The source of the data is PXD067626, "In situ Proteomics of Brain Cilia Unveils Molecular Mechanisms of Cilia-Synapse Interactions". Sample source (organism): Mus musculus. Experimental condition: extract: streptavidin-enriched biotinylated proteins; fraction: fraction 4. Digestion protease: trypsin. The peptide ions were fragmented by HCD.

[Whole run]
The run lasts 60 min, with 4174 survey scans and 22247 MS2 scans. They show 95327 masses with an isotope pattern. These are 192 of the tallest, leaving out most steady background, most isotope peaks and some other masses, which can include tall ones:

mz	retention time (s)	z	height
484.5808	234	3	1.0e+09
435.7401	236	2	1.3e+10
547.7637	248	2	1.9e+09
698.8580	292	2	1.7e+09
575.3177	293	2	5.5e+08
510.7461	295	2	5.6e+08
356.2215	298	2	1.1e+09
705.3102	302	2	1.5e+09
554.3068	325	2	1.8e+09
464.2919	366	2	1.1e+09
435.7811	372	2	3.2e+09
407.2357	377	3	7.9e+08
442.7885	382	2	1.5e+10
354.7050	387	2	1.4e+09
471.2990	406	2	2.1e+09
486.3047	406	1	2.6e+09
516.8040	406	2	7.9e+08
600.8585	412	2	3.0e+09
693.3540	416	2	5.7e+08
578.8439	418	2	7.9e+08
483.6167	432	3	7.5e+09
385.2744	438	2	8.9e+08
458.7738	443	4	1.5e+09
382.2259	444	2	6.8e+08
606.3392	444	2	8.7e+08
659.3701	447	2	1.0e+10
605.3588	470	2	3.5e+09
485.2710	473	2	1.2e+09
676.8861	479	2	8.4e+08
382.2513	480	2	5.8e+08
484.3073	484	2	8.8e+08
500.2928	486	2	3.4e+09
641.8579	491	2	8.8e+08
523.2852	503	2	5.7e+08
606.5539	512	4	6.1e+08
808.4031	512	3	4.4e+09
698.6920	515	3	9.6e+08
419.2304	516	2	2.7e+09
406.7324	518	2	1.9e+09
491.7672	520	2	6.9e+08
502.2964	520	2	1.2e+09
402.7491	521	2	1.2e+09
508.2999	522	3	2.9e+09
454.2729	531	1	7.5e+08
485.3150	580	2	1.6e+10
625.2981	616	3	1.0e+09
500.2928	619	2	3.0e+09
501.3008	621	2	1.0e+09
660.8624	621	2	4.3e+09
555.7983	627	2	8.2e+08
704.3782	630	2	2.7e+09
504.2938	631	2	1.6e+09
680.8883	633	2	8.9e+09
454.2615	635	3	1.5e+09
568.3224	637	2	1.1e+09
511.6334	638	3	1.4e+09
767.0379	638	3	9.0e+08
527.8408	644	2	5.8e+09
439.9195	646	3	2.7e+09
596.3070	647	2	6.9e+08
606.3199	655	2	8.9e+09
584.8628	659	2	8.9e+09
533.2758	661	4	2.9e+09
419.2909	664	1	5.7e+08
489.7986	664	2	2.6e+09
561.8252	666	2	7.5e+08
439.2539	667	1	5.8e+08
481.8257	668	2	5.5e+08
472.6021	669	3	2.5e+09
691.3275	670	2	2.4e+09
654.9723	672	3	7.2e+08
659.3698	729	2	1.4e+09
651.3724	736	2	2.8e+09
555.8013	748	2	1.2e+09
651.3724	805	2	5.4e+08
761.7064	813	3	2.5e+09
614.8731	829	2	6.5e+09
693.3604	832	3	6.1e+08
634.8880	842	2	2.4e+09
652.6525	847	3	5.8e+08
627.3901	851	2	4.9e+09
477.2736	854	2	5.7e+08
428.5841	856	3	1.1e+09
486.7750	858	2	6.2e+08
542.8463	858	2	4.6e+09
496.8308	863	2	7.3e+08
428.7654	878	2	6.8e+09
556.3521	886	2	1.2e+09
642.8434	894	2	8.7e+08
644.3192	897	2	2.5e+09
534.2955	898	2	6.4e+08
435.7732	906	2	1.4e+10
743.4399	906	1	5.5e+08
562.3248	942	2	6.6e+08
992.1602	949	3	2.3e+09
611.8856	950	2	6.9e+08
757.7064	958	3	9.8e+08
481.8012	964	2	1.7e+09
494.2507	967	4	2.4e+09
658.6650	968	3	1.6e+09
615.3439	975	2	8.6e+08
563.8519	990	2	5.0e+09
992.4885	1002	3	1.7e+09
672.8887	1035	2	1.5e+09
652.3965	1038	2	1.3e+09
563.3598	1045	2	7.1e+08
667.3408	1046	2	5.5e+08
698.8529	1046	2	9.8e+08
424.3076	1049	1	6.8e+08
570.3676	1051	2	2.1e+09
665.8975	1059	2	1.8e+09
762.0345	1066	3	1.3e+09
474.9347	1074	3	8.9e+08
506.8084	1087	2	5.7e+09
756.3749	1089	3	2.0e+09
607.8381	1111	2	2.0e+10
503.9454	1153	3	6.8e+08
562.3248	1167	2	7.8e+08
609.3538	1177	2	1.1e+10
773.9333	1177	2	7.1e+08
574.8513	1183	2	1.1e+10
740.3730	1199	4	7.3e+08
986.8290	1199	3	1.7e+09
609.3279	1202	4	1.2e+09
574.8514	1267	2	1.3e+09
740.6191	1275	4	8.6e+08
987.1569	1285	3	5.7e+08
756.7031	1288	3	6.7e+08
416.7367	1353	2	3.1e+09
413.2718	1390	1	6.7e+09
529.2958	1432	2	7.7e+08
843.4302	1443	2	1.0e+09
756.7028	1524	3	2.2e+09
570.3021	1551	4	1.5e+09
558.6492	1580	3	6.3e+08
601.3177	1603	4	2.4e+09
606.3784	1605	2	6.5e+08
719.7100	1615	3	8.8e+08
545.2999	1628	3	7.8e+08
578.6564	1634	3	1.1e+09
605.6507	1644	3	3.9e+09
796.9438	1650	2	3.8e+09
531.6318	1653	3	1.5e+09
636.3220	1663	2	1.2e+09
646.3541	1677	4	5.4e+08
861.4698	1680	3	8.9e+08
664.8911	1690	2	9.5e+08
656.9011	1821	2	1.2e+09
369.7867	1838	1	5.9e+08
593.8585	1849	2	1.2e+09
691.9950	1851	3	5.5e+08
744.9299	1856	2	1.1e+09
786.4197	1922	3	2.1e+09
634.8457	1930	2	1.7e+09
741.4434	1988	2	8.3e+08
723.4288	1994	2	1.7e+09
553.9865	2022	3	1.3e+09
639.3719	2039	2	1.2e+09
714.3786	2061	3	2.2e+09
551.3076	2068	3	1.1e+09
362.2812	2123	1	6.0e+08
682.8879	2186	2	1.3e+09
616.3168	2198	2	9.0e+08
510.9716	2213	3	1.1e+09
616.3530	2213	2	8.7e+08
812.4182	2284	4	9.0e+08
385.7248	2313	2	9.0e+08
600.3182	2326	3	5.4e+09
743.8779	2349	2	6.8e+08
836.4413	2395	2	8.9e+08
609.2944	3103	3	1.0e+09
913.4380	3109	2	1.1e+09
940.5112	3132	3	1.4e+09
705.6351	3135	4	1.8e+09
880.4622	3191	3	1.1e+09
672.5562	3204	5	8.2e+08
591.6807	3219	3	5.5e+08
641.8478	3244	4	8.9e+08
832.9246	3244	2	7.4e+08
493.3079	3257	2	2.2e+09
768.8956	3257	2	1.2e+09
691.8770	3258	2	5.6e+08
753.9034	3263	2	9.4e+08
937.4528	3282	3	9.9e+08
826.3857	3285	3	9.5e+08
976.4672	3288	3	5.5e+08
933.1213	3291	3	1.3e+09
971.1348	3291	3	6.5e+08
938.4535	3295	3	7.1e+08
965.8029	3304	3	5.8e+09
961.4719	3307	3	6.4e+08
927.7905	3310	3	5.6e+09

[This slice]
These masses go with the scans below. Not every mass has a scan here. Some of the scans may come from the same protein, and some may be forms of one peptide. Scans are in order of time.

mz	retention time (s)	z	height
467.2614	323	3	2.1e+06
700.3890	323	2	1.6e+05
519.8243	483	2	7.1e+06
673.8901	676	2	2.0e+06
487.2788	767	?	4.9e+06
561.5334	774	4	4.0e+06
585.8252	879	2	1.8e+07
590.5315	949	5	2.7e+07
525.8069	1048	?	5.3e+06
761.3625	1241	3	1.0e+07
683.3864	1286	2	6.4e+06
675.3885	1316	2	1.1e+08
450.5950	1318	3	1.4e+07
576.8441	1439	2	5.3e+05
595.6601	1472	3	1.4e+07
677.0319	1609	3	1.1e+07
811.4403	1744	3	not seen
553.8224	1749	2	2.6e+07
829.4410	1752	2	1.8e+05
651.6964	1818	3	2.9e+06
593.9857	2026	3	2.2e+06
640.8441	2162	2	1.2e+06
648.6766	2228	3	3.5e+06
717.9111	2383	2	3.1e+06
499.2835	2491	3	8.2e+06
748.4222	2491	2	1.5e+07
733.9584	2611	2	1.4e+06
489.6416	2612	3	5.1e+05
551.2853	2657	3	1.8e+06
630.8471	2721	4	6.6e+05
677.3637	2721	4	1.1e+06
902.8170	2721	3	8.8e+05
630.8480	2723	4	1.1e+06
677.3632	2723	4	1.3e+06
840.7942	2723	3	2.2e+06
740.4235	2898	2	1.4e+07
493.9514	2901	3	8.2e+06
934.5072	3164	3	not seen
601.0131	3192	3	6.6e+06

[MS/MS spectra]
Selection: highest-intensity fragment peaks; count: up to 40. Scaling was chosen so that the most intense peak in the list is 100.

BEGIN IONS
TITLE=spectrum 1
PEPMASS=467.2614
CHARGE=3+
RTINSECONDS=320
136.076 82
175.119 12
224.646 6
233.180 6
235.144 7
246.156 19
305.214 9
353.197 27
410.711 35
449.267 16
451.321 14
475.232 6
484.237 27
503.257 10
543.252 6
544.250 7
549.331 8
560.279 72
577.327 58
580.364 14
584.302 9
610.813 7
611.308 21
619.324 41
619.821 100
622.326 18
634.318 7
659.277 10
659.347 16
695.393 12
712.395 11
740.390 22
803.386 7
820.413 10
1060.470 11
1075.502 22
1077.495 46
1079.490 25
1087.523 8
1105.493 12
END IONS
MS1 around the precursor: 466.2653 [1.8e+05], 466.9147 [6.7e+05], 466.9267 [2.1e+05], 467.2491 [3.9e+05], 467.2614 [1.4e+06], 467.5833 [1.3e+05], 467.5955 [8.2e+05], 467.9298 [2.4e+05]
Shortlist:
- (+304.21)-VGM(+15.99)PDEK(+304.21) (90%)
Fragment matches:
305.214  tag ion
451.321  y_1
580.364  y_2
695.393  y_3
820.413  b_5

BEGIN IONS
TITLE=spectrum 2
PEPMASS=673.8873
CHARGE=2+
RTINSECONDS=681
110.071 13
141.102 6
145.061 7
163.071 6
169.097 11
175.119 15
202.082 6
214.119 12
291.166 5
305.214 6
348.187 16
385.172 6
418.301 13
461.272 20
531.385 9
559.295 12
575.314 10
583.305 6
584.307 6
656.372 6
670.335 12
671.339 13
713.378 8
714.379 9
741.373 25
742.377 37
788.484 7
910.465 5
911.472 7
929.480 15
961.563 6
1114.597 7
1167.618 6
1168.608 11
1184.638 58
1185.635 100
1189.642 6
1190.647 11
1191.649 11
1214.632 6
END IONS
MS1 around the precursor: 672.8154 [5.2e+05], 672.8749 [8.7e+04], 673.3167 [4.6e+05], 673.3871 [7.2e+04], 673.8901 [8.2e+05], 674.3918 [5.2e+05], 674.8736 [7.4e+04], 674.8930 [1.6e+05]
Shortlist:
- (+304.21)-IIQEQQQR (95%)
Fragment matches:
175.119  y_1
305.214  tag ion
418.301  b_1
531.385  b_2
559.295  y_4
788.484  b_4
911.472  y_7-H2O
929.480  y_7

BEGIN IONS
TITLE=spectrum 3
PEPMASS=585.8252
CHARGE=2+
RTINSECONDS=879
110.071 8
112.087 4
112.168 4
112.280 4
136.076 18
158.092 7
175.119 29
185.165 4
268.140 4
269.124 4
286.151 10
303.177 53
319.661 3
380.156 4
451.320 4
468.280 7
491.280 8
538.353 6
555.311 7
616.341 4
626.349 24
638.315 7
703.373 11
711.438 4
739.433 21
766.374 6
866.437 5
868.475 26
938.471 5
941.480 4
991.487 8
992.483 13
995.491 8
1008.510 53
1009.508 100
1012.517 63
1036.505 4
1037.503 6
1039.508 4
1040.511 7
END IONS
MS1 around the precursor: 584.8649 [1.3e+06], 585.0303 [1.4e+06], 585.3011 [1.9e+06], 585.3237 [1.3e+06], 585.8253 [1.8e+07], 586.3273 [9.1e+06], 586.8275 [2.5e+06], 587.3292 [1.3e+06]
Shortlist:
- (+304.21)-YSALEQR (99%)
Fragment matches:
112.087  imm. R-NH3
136.076  imm. Y
158.092  y_1-NH3
175.119  y_1
286.151  y_2-NH3
303.177  y_2
468.280  b_1
555.311  b_2
616.341  y_5
626.349  b_3
703.373  y_6
711.438  a_4
739.433  b_4
868.475  b_5

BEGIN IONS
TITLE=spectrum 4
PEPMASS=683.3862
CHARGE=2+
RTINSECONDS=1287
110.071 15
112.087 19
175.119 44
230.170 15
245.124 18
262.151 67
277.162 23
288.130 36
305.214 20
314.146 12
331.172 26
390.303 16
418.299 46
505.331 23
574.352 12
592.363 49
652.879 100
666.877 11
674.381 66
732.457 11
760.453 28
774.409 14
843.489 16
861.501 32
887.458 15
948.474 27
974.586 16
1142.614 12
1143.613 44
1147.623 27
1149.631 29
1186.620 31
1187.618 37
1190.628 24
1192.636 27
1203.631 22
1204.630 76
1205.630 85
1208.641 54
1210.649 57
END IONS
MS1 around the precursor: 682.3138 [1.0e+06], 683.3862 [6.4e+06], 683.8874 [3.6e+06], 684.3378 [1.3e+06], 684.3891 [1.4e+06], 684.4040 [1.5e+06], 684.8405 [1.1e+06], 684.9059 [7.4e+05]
Shortlist: no reliable match

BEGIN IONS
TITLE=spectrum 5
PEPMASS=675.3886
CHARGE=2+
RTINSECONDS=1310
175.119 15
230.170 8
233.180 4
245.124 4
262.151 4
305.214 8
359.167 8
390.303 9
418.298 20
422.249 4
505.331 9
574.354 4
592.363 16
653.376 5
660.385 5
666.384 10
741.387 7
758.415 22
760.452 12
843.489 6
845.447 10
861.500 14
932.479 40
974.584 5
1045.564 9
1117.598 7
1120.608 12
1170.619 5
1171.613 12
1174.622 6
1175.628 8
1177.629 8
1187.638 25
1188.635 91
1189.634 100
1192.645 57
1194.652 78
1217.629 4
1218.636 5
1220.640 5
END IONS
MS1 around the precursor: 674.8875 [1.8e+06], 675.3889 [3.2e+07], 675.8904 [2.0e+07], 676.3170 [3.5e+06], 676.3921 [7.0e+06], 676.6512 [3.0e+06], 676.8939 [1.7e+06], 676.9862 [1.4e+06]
Shortlist:
- (+304.21)-LSSPATLNSR (99%)
Fragment matches:
175.119  y_1
245.124  y_2-NH3
262.151  y_2
305.214  tag ion
359.167  y_3-NH3
390.303  a_1
418.298  b_1
505.331  b_2
574.354  b_3-H2O
592.363  b_3
666.384  parent-H2O^2+
741.387  y_7-NH3
758.415  y_7
760.452  b_5
843.489  b_6-H2O
845.447  y_8
861.500  b_6
932.479  y_9
974.584  b_7

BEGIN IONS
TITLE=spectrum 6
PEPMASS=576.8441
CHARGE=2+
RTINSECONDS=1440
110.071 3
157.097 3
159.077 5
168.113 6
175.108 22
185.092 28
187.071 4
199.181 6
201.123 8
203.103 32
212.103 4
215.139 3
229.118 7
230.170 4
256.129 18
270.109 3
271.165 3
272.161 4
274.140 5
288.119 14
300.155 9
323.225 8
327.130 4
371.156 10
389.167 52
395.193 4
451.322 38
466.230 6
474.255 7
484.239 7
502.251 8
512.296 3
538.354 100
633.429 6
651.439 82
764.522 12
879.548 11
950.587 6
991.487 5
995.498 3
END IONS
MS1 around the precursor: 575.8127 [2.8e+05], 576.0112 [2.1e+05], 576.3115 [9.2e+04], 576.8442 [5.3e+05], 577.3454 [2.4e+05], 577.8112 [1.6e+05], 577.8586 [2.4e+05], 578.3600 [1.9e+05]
Shortlist:
- TTADILSK(+304.21) (99%)
Fragment matches:
159.077  AD-CO internal
175.108  a_2
185.092  b_2-H2O
187.071  AD internal
201.123  LS internal
203.103  b_2
229.118  DI internal
256.129  b_3-H2O
270.109  TAD-H2O internal
274.140  b_3
288.119  TAD internal
300.155  ADI internal
371.156  b_4-H2O
389.167  b_4
451.322  y_1
474.255  a_5
484.239  b_5-H2O
502.251  b_5
538.354  y_2
633.429  y_3-H2O
651.439  y_3
764.522  y_4
879.548  y_5
950.587  y_6

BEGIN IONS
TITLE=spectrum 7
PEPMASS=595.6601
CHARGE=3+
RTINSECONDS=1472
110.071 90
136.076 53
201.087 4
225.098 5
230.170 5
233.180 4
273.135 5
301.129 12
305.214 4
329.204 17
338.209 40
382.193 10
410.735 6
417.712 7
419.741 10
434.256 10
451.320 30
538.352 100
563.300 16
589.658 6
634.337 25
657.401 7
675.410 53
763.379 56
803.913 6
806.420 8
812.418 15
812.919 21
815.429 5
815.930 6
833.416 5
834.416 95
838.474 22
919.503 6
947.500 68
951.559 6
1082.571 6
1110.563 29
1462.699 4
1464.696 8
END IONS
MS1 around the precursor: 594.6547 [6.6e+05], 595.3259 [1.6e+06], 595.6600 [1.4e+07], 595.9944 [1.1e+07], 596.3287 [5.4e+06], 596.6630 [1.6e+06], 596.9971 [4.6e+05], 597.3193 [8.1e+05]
Shortlist:
- (+304.21)-EEAEALYHSK(+304.21) (99%)
Fragment matches:
110.071  imm. H
136.076  imm. Y
201.087  EA internal
225.098  HS internal
273.135  YH-CO internal
301.129  YH internal
305.214  tag ion
329.204  y_3-H2O^2+
338.209  y_3^2+
410.735  y_4-H2O^2+
419.741  y_4^2+
434.256  b_1
451.320  y_1
538.352  y_2
563.300  b_2
589.658  parent-H2O^3+
634.337  b_3
657.401  y_3-H2O
675.410  y_3
763.379  b_4
806.420  a_5
834.416  b_5
838.474  y_4
919.503  a_6
947.500  b_6
951.559  y_5
1082.571  a_7
1110.563  b_7

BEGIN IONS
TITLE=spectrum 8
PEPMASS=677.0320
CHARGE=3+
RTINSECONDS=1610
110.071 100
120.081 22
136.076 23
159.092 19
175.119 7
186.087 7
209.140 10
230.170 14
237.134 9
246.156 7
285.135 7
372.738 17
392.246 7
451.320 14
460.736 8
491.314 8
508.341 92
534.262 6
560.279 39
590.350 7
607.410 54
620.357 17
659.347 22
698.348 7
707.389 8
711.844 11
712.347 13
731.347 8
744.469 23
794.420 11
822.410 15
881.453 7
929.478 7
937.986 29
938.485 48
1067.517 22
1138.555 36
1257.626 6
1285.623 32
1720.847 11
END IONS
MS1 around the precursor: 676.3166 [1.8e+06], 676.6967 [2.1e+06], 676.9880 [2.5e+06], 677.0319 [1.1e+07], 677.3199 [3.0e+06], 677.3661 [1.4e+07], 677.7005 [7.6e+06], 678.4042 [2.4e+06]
Shortlist:
- (+304.21)-SVESSSGEAFHVGK(+304.21) (99%)
Fragment matches:
110.071  imm. H
120.081  imm. F
209.140  HV-CO internal
237.134  HV internal
285.135  FH internal
372.738  y_4^2+
392.246  b_1
451.320  y_1
491.314  b_2
508.341  y_2
607.410  y_3
620.357  b_3
707.389  b_4
711.844  b_11^2+
712.347  b_11^2+ iso1
744.469  y_4
794.420  b_5
881.453  b_6
1067.517  b_8
1138.555  b_9
1257.626  a_10
1285.623  b_10

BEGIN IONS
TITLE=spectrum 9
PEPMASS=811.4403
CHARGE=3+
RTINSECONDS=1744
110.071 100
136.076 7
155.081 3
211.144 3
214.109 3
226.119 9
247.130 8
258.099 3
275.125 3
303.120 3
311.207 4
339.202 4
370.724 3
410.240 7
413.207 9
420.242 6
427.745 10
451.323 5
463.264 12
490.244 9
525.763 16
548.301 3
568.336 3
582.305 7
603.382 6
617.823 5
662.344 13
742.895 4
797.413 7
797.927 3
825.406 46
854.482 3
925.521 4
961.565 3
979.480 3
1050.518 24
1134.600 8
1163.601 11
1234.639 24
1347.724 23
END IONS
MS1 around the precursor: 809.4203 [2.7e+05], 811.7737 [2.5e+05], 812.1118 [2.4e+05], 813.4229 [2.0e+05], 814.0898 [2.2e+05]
Shortlist:
- (+304.21)-AVQHNAPLYPEVENDK(+304.21) (90%)
Fragment matches:
110.071  imm. H
136.076  imm. Y
370.724  b_4^2+
427.745  b_5^2+
451.323  y_1
463.264  b_6^2+
568.336  b_8^2+
603.382  b_3
854.482  b_5
925.521  b_6
1134.600  y_7

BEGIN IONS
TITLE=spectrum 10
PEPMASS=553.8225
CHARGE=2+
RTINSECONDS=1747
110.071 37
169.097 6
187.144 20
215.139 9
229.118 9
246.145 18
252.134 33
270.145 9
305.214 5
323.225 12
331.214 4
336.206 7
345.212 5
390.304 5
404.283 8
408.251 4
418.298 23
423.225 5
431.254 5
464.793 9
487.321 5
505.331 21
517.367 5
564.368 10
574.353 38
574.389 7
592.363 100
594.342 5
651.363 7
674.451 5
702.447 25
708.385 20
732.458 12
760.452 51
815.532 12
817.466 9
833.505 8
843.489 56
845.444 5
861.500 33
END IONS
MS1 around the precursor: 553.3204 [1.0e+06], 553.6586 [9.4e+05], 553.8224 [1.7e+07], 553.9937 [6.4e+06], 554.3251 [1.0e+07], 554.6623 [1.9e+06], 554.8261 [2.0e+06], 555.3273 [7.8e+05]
Relative to scan 5, this peptide measures about 243.13 Da lighter. Recurring here: scan 5's b_1, b_2, b_3, b_5 and b_6.
Shortlist:
- (+304.21)-LSSPATLN (98%)
Fragment matches:
169.097  PA internal
187.144  TL-CO internal
215.139  TL internal
229.118  y_2-NH3
246.145  y_2
252.134  PAT-H2O internal
270.145  PAT internal
305.214  tag ion
390.304  a_1
418.298  b_1
487.321  b_2-H2O
505.331  b_2
564.368  a_3
574.353  b_3-H2O
592.363  b_3
732.458  a_5
760.452  b_5
833.505  a_6
843.489  b_6-H2O
861.500  b_6

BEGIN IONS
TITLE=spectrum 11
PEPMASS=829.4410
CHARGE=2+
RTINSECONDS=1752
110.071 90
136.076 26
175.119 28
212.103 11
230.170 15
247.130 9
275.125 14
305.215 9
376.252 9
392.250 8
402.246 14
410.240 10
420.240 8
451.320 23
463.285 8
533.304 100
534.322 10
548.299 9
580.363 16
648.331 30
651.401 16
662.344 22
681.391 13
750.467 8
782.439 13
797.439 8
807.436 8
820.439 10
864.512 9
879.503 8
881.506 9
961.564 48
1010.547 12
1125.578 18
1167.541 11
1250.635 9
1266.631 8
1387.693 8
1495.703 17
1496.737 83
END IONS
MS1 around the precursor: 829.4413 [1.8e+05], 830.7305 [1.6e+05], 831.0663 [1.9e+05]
Shortlist:
- (+304.21)-SAAFTVEN(+0.98)GSTIR (99%)
Fragment matches:
175.119  y_1
305.215  tag ion
392.250  b_1
463.285  b_2
533.304  y_5
534.322  b_3
648.331  y_6
681.391  b_4
782.439  b_5
820.439  parent-H2O^2+
881.506  b_6
1010.547  b_7
1125.578  b_8
1266.631  y_12

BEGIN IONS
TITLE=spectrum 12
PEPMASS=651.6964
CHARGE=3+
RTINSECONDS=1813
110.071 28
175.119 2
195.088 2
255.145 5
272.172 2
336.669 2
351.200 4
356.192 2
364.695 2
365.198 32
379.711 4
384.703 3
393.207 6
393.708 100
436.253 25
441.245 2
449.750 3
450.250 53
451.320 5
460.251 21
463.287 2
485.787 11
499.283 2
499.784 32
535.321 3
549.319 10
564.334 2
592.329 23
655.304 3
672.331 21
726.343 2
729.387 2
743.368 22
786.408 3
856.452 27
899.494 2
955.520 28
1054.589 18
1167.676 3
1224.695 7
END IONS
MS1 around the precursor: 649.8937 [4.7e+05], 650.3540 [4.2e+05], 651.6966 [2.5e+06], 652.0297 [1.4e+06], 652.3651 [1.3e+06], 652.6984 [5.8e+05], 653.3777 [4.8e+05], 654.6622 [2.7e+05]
Shortlist:
- (+304.21)-ASEHGLVVIAPDTSPR (99%)
Fragment matches:
110.071  imm. H
175.119  y_1
195.088  HG internal
255.145  y_2-NH3
272.172  y_2
336.669  y_6^2+
356.192  b_4-H2O^2+
365.198  b_4^2+
384.703  b_5-H2O^2+
393.708  b_5^2+
441.245  b_6-H2O^2+
450.250  b_6^2+
460.251  y_4
463.287  b_2
499.784  b_7^2+
549.319  b_8^2+
564.334  a_3
592.329  b_3
655.304  y_6-NH3
672.331  y_6
726.343  y_7-NH3
729.387  b_4
743.368  y_7
786.408  b_5
856.452  y_8
899.494  b_6
955.520  y_9
1054.589  y_10
1167.676  y_11
1224.695  y_12

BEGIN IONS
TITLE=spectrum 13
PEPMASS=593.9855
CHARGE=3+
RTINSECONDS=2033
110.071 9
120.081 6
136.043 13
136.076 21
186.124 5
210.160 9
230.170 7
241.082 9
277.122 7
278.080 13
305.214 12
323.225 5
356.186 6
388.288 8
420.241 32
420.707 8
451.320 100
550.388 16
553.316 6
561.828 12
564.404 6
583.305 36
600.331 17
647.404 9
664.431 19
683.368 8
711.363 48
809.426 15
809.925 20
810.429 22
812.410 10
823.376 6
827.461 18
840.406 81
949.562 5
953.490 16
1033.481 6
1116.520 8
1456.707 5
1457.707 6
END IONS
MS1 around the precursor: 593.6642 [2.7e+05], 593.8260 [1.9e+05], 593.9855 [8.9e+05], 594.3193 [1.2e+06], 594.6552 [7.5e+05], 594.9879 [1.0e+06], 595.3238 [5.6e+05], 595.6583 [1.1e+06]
Shortlist:
- (+304.21)-DYQELM(+31.99)NVK(+304.21) (90%)
Fragment matches:
136.076  imm. Y
277.122  LM(+31.99) internal
278.080  M(+31.99)N internal
305.214  tag ion
420.241  b_1
451.320  y_1
550.388  y_2
583.305  b_2
647.404  y_3-NH3
664.431  y_3
683.368  a_3
711.363  b_3
810.429  y_4-NH3
812.410  a_4
823.376  b_4-NH3
827.461  y_4
840.406  b_4
953.490  b_5
1116.520  b_6

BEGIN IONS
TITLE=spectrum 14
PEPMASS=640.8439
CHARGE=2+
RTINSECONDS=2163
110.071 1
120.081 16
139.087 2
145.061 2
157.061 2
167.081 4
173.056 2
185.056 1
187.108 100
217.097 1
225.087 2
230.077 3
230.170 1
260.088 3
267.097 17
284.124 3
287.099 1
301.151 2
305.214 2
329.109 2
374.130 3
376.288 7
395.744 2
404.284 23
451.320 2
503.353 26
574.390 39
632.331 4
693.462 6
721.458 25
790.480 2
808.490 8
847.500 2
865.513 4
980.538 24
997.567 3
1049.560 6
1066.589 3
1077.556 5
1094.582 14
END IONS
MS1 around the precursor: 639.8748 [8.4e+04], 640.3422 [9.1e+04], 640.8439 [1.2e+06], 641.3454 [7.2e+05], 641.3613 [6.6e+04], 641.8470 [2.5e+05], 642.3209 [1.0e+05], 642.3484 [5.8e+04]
Shortlist:
- (+304.21)-VVAFSGDNPA (99%)
Fragment matches:
120.081  imm. F
145.061  SG internal
173.056  GD internal
187.108  y_2
230.077  DN internal
260.088  SGD internal
284.124  y_3-NH3
287.099  GDN internal
301.151  y_3
305.214  tag ion
374.130  SGDN internal
376.288  a_1
404.284  b_1
503.353  b_2
574.390  b_3
632.331  parent-NH3^2+
693.462  a_4
721.458  b_4
790.480  b_5-H2O
808.490  b_5
847.500  b_6-H2O
865.513  b_6
980.538  b_7
1066.589  a_8
1077.556  b_8-NH3
1094.582  b_8

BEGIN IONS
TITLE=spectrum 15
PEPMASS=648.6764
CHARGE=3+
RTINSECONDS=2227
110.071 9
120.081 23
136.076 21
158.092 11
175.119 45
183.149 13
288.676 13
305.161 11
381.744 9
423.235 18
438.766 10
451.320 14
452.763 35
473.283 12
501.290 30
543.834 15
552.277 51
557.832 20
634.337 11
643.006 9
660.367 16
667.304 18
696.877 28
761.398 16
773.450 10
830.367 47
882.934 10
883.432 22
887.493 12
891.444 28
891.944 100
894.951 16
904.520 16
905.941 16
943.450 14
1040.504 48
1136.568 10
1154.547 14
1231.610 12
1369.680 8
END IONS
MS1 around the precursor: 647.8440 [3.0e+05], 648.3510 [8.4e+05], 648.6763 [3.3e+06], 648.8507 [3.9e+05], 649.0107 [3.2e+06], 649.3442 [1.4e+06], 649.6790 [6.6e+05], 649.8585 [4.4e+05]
Shortlist:
- (+304.21)-RDTINPLYDETFR (99%)
Fragment matches:
120.081  imm. F
136.076  imm. Y
158.092  y_1-NH3
175.119  y_1
288.676  b_2^2+
305.161  y_2-NH3
423.235  y_3
452.763  b_5^2+
501.290  b_6^2+
552.277  y_4
557.832  b_7^2+
643.006  parent-NH3^3+
660.367  b_3-NH3
667.304  y_5
696.877  b_9^2+
761.398  b_10^2+
773.450  b_4-NH3
830.367  y_6
887.493  b_5-NH3
904.520  b_5
943.450  y_7
1040.504  y_8
1154.547  y_9

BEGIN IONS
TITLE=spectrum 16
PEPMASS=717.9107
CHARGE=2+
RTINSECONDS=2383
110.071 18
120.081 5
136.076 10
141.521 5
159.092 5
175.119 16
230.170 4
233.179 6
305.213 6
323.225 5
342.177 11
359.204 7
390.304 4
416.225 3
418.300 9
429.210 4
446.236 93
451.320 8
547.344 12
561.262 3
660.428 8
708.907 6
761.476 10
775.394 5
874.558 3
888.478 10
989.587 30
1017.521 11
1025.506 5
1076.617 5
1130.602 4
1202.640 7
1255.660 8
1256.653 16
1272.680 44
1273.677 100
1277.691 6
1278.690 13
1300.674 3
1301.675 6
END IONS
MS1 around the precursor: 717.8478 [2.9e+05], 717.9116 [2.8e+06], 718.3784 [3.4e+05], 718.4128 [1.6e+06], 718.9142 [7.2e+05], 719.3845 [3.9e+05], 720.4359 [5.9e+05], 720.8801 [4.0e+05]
Shortlist:
- (+304.21)-LELTIDSPSR (99%)
Fragment matches:
175.119  y_1
305.213  tag ion
342.177  y_3-NH3
359.204  y_3
390.304  a_1
418.300  b_1
429.210  y_4-NH3
446.236  y_4
547.344  b_2
561.262  y_5
660.428  b_3
708.907  parent-H2O^2+
761.476  b_4
775.394  y_7
874.558  b_5
888.478  y_8
989.587  b_6
1017.521  y_9
1076.617  b_7

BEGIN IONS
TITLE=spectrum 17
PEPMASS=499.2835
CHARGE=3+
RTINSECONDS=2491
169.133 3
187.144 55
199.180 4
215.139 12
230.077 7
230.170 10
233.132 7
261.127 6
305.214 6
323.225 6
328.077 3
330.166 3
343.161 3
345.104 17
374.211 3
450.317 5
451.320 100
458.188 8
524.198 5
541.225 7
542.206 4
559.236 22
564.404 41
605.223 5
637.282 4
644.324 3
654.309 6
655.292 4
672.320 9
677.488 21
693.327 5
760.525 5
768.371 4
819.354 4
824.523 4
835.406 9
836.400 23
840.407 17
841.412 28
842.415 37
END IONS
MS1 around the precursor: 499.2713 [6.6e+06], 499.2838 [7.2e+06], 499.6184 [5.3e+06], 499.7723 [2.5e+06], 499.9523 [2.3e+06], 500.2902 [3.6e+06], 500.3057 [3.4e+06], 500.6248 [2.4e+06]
Shortlist:
- TLDNDIM(+15.99)LIK(+304.21) (99%)
Fragment matches:
187.144  a_2
215.139  b_2
230.077  DN internal
233.132  IM(+15.99)-CO internal
261.127  IM(+15.99) internal
305.214  tag ion
330.166  b_3
343.161  LDN internal
345.104  DND internal
374.211  IM(+15.99)L internal
451.320  y_1
458.188  LDND internal
541.225  b_5-H2O
542.206  b_5-NH3
559.236  b_5
564.404  y_2
644.324  a_6
654.309  b_6-H2O
655.292  b_6-NH3
672.320  b_6
677.488  y_3
760.525  y_4-CH4SO
819.354  b_7
824.523  y_4

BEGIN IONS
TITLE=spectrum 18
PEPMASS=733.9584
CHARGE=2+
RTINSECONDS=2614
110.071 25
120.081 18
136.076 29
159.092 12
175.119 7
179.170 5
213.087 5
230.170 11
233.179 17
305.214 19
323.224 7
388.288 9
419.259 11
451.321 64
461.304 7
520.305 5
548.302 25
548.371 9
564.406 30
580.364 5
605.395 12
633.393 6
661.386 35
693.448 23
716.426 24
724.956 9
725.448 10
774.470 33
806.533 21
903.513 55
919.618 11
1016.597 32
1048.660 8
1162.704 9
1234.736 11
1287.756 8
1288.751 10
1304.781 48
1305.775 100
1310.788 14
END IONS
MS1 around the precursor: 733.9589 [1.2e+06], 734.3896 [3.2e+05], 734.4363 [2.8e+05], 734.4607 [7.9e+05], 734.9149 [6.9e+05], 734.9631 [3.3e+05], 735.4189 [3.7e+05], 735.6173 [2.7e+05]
Shortlist:
- (+304.21)-NELLEIK(+304.21) (95%)
Fragment matches:
305.214  tag ion
419.259  b_1
451.321  y_1
520.305  a_2
548.302  b_2
564.406  y_2
633.393  a_3
661.386  b_3
693.448  y_3
724.956  parent-H2O^2+
725.448  parent-NH3^2+
774.470  b_4
806.533  y_4
903.513  b_5
919.618  y_5
1016.597  b_6
1048.660  y_6

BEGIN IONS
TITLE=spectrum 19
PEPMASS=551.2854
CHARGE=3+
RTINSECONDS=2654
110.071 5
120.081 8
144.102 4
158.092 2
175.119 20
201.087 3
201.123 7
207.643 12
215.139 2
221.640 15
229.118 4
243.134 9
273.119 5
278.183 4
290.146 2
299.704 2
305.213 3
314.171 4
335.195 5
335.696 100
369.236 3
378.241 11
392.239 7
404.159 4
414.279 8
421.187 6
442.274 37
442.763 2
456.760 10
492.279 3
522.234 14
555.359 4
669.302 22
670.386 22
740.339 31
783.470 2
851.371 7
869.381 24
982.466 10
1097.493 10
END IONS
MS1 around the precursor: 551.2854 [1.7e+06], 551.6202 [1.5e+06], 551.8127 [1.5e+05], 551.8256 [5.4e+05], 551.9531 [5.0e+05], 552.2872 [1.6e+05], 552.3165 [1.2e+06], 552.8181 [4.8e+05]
Shortlist:
- (+304.21)-HLDIEAFTMDR (99%)
Fragment matches:
110.071  imm. H
120.081  imm. F
158.092  y_1-NH3
175.119  y_1
201.087  EA internal
201.123  LD-CO internal
215.139  IE-CO internal
221.640  b_1^2+
229.118  LD internal
243.134  IE internal
273.119  y_2-NH3
278.183  b_2^2+
290.146  y_2
305.213  tag ion
314.171  IEA internal
335.696  b_3^2+
392.239  b_4^2+
404.159  y_3-NH3
414.279  a_1
421.187  y_3
442.274  b_1
456.760  b_5^2+
492.279  b_6^2+
522.234  y_4
555.359  b_2
669.302  y_5
670.386  b_3
740.339  y_6
783.470  b_4
851.371  y_7-H2O
869.381  y_7
982.466  y_8
1097.493  y_9

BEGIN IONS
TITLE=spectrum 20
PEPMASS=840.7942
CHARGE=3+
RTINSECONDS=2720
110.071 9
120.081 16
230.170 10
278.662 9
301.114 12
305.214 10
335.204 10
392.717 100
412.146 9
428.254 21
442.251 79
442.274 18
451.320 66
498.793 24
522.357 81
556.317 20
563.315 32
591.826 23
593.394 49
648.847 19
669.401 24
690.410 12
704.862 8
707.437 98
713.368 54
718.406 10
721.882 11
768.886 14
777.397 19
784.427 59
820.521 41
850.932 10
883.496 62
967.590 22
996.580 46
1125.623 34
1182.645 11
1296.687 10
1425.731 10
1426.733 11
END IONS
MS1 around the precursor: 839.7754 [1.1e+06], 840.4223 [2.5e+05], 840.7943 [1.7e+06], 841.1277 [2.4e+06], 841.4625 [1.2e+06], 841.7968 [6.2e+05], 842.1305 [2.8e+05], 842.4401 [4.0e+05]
Shortlist:
- (+304.21)-HNIDVLEGNEQFINAAK(+304.21) (99%)
Fragment matches:
110.071  imm. H
120.081  imm. F
278.662  b_2^2+
301.114  EGN internal
305.214  tag ion
335.204  b_3^2+
392.717  b_4^2+
442.251  b_5^2+
442.274  b_1
451.320  y_1
498.793  b_6^2+
522.357  y_2
556.317  b_2
563.315  b_7^2+
591.826  b_8^2+
593.394  y_3
648.847  b_9^2+
669.401  b_3
690.410  y_4-NH3
704.862  b_10-NH3^2+
707.437  y_4
713.368  b_10^2+
768.886  b_11-NH3^2+
777.397  b_11^2+
784.427  b_4
820.521  y_5
850.932  b_12^2+
883.496  b_5
967.590  y_6
996.580  b_6
1125.623  b_7
1182.645  b_8
1296.687  b_9
1425.731  b_10
1426.733  b_10 iso1

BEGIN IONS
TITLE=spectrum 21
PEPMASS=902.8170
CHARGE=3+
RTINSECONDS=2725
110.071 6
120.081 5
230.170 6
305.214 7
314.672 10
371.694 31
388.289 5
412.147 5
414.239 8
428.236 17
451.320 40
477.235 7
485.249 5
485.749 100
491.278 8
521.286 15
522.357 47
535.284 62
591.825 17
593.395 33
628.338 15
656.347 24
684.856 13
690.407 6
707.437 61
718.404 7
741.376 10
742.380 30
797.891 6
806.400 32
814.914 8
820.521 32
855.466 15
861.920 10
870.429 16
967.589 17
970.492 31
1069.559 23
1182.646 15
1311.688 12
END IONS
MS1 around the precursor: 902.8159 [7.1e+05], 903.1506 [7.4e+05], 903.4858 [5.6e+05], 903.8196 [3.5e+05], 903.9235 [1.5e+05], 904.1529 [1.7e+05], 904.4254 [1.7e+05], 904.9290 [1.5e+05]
Relative to scan 20, this peptide measures about 186.07 Da heavier. Recurring here: that scan's y_1, y_2, y_3, y_4, y_5 and y_6. Moved by the same mass, divided by the ion's charge: scan 20's b_1 to 628.338 (b_3 here), b_2 to 742.380 (b_4 here), b_2^2+ to 371.694 (b_4^2+ here), b_3 to 855.466 (b_5 here), b_3^2+ to 428.236 (b_5^2+ here).
Shortlist:
- (+304.21)-GEHNIDVLEGNEQFINAAK(+304.21) (99%)
Fragment matches:
110.071  imm. H
120.081  imm. F
305.214  tag ion
314.672  b_3^2+
371.694  b_4^2+
428.236  b_5^2+
451.320  y_1
477.235  b_6-NH3^2+
485.749  b_6^2+
491.278  b_2
522.357  y_2
535.284  b_7^2+
591.825  b_8^2+
593.395  y_3
628.338  b_3
656.347  b_9^2+
684.856  b_10^2+
690.407  y_4-NH3
707.437  y_4
742.380  b_4
797.891  b_12-NH3^2+
806.400  b_12^2+
820.521  y_5
855.466  b_5
861.920  b_13-NH3^2+
870.429  b_13^2+
967.589  y_6
970.492  b_6
1069.559  b_7
1182.646  b_8
1311.688  b_9

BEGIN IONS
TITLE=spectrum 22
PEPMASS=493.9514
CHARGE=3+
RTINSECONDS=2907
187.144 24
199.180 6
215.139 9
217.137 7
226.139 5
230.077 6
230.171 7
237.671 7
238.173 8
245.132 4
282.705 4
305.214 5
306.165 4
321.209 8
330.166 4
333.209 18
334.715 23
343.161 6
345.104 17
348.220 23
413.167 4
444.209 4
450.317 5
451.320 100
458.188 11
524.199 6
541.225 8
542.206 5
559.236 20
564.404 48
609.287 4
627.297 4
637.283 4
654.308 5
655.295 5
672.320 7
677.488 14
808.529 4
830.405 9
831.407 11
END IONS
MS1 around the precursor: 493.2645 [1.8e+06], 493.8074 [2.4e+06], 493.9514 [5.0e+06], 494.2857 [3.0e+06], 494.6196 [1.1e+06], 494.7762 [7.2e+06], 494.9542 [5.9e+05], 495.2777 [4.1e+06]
Relative to scan 17, this peptide measures about 16.00 Da lighter. Recurring here: scan 17's b_2, b_3, b_5, b_6, y_1, y_2 and y_3. Moved by the same mass: scan 17's y_4 to 808.529.
Shortlist:
- TLDNDIMLIK(+304.21) (99%)
Fragment matches:
187.144  a_2
215.139  b_2
217.137  IM-CO internal
230.077  DN internal
245.132  IM internal
282.705  y_2^2+
305.214  tag ion
330.166  b_3
343.161  LDN internal
345.104  DND internal
444.209  b_4
451.320  y_1
458.188  LDND internal
541.225  b_5-H2O
542.206  b_5-NH3
559.236  b_5
564.404  y_2
654.308  b_6-H2O
655.295  b_6-NH3
672.320  b_6
677.488  y_3
808.529  y_4

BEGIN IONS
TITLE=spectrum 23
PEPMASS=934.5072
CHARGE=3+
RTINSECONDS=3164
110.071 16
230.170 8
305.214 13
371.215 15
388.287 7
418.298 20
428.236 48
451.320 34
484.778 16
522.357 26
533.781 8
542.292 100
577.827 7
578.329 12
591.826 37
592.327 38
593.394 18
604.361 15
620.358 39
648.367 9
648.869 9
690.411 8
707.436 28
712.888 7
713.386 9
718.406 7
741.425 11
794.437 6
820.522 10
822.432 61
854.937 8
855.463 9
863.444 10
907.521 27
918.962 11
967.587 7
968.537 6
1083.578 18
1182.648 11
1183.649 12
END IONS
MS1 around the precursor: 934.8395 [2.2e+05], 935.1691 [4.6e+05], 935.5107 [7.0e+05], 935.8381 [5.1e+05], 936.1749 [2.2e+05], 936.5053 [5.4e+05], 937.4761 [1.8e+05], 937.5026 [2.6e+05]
Compared with scan 21, the neutral mass is about 95.07 Da heavier. The peaks in common include scan 21's y_1, y_2, y_3, y_4, y_5 and y_6.
Shortlist:
- (+304.21)-LGEHNIDVLEGNE(-18.01)QFINAAK(+304.21) (75%)
- (+304.21)-LGEHNIDVLE(-18.01)GNEQFINAAK(+304.21) (10%)
Fragment matches under the best match:
110.071  imm. H
305.214  tag ion
371.215  b_4^2+
418.298  b_1
428.236  b_5^2+
451.320  y_1
484.778  b_6^2+
522.357  y_2
533.781  b_7-NH3^2+
542.292  b_7^2+
591.826  b_8^2+
592.327  b_8^2+ iso1
593.394  y_3
604.361  b_3
648.367  b_9^2+
648.869  b_9^2+ iso1
690.411  y_4-NH3
707.436  y_4
712.888  b_10^2+
713.386  b_10^2+ iso1
741.425  b_4
820.522  y_5
855.463  b_5
967.587  y_6
1083.578  b_7
1182.648  b_8
1183.649  b_8 iso1

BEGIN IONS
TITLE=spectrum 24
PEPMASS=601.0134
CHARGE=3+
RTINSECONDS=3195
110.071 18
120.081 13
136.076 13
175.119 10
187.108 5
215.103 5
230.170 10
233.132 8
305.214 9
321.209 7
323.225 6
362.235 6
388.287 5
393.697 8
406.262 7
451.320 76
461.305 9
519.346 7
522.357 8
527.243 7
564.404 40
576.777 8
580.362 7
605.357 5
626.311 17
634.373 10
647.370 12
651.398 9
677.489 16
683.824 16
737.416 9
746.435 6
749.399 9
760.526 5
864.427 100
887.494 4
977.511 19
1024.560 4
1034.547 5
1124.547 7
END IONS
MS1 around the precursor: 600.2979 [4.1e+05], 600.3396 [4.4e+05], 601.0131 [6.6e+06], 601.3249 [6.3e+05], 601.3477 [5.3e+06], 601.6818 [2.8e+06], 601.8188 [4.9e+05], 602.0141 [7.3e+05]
Compared with scan 17, the neutral mass is about 305.19 Da heavier. Recurring here: that scan's y_1, y_2 and y_3. Shifted by that mass: scan 17's b_5 to 864.427, b_6 to 977.511, b_7 to 1124.547.
Shortlist:
- (+304.21)-TLDN(+0.98)DIM(+15.99)LIK(+304.21) (99%)
Fragment matches:
305.214  tag ion
406.262  b_1
451.320  y_1
519.346  b_2
564.404  y_2
634.373  b_3
677.489  y_3
749.399  b_4
760.526  y_4-CH4SO
864.427  b_5
977.511  b_6
1124.547  b_7

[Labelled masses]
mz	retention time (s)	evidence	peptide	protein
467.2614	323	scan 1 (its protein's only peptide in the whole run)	(+304.21)-VGM(+15.99)PDEK(+304.21)	Chd6 (rests on one peptide)
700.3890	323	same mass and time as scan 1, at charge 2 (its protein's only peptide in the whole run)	(+304.21)-VGM(+15.99)PDEK(+304.21)	Chd6 (rests on one peptide)
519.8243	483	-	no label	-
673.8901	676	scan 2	(+304.21)-IIQEQQQR	Sytl4
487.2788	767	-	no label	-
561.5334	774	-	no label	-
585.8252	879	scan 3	(+304.21)-YSALEQR	Xylb
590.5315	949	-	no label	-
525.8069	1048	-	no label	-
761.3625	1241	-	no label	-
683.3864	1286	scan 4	no label	-
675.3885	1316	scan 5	(+304.21)-LSSPATLNSR	Trypsin (P00761) of Sus scrofa, a contaminant
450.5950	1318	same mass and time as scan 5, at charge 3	(+304.21)-LSSPATLNSR	Trypsin (P00761) of Sus scrofa, a contaminant
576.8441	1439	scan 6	TTADILSK(+304.21)	Aadat
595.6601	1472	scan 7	(+304.21)-EEAEALYHSK(+304.21)	KRT2 of Homo sapiens (or a close relative), a contaminant
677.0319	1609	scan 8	(+304.21)-SVESSSGEAFHVGK(+304.21)	AHSG of Bos taurus, a contaminant
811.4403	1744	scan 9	(+304.21)-AVQHNAPLYPEVENDK(+304.21)	Togaram1
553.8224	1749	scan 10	(+304.21)-LSSPATLN	Trypsin (P00761) of Sus scrofa, a contaminant
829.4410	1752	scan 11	(+304.21)-SAAFTVEN(+0.98)GSTIR	Aadat
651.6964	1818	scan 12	(+304.21)-ASEHGLVVIAPDTSPR	Esd
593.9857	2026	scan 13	(+304.21)-DYQELM(+31.99)NVK(+304.21)	KRT2 of Homo sapiens (or a close relative), a contaminant
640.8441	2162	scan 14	(+304.21)-VVAFSGDNPA	Xylb
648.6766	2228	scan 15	(+304.21)-RDTINPLYDETFR	Sytl4
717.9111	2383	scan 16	(+304.21)-LELTIDSPSR	Togaram1
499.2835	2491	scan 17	TLDNDIM(+15.99)LIK(+304.21)	Trypsin (P00761) of Sus scrofa, a contaminant
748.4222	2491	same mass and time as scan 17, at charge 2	TLDNDIM(+15.99)LIK(+304.21)	Trypsin (P00761) of Sus scrofa, a contaminant
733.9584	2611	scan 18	(+304.21)-NELLEIK(+304.21)	Sytl4 (or a close relative)
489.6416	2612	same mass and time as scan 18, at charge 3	(+304.21)-NELLEIK(+304.21)	Sytl4 (or a close relative)
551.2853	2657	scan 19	(+304.21)-HLDIEAFTMDR	Ass1
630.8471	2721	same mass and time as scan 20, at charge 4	(+304.21)-HNIDVLEGNEQFINAAK(+304.21)	Trypsin (P00761) of Sus scrofa, a contaminant
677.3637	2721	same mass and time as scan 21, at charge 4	(+304.21)-GEHNIDVLEGNEQFINAAK(+304.21)	Trypsin (P00761) of Sus scrofa, a contaminant
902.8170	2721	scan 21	(+304.21)-GEHNIDVLEGNEQFINAAK(+304.21)	Trypsin (P00761) of Sus scrofa, a contaminant
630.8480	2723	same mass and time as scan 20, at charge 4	(+304.21)-HNIDVLEGNEQFINAAK(+304.21)	Trypsin (P00761) of Sus scrofa, a contaminant
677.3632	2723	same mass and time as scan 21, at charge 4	(+304.21)-GEHNIDVLEGNEQFINAAK(+304.21)	Trypsin (P00761) of Sus scrofa, a contaminant
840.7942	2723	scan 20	(+304.21)-HNIDVLEGNEQFINAAK(+304.21)	Trypsin (P00761) of Sus scrofa, a contaminant
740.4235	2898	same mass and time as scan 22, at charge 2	TLDNDIMLIK(+304.21)	Trypsin (P00761) of Sus scrofa, a contaminant
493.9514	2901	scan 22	TLDNDIMLIK(+304.21)	Trypsin (P00761) of Sus scrofa, a contaminant
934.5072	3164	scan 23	(+304.21)-LGEHNIDVLEGNE(-18.01)QFINAAK(+304.21) (site uncertain)	Trypsin (P00761) of Sus scrofa, a contaminant
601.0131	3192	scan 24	(+304.21)-TLDN(+0.98)DIM(+15.99)LIK(+304.21)	Trypsin (P00761) of Sus scrofa, a contaminant

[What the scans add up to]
- Scans 2, 15 and 18: 3 peptides of Synaptotagmin-like protein 4 (Sytl4, Q9R0Q1). These scans cover residues 41-47, 171-178 and 419-431 of its 673 residues. 1 of the peptides could also come from a close relative.
- Scans 3 and 14: 2 peptides of Xylulose kinase (Xylb, Q3TNA1). These scans cover residues 289-298 and 535-541 of its 551 residues.
- Scans 5, 10, 17, 20, 21, 22, 23 and 24: 6 peptides of Trypsin (P00761, Sus scrofa), a common contaminant. These scans cover residues 58-77 and 88-107 of its 231 residues.
- Scans 6 and 11: 2 peptides of Kynurenine/alpha-aminoadipate aminotransferase, mitochondrial (Aadat, Q9WVM8). These scans cover residues 21-28 and 50-62 of its 425 residues.
- Scans 7 and 13: 2 peptides of Keratin, type II cytoskeletal 2 epidermal (KRT2, P35908, Homo sapiens), a common contaminant. These scans cover residues 365-374 and 462-470 of its 639 residues.
- Scans 9 and 16: 2 peptides of TOG array regulator of axonemal microtubules protein 1 (Togaram1, Q6A070). These scans cover residues 1005-1014 and 1155-1170 of its 1776 residues.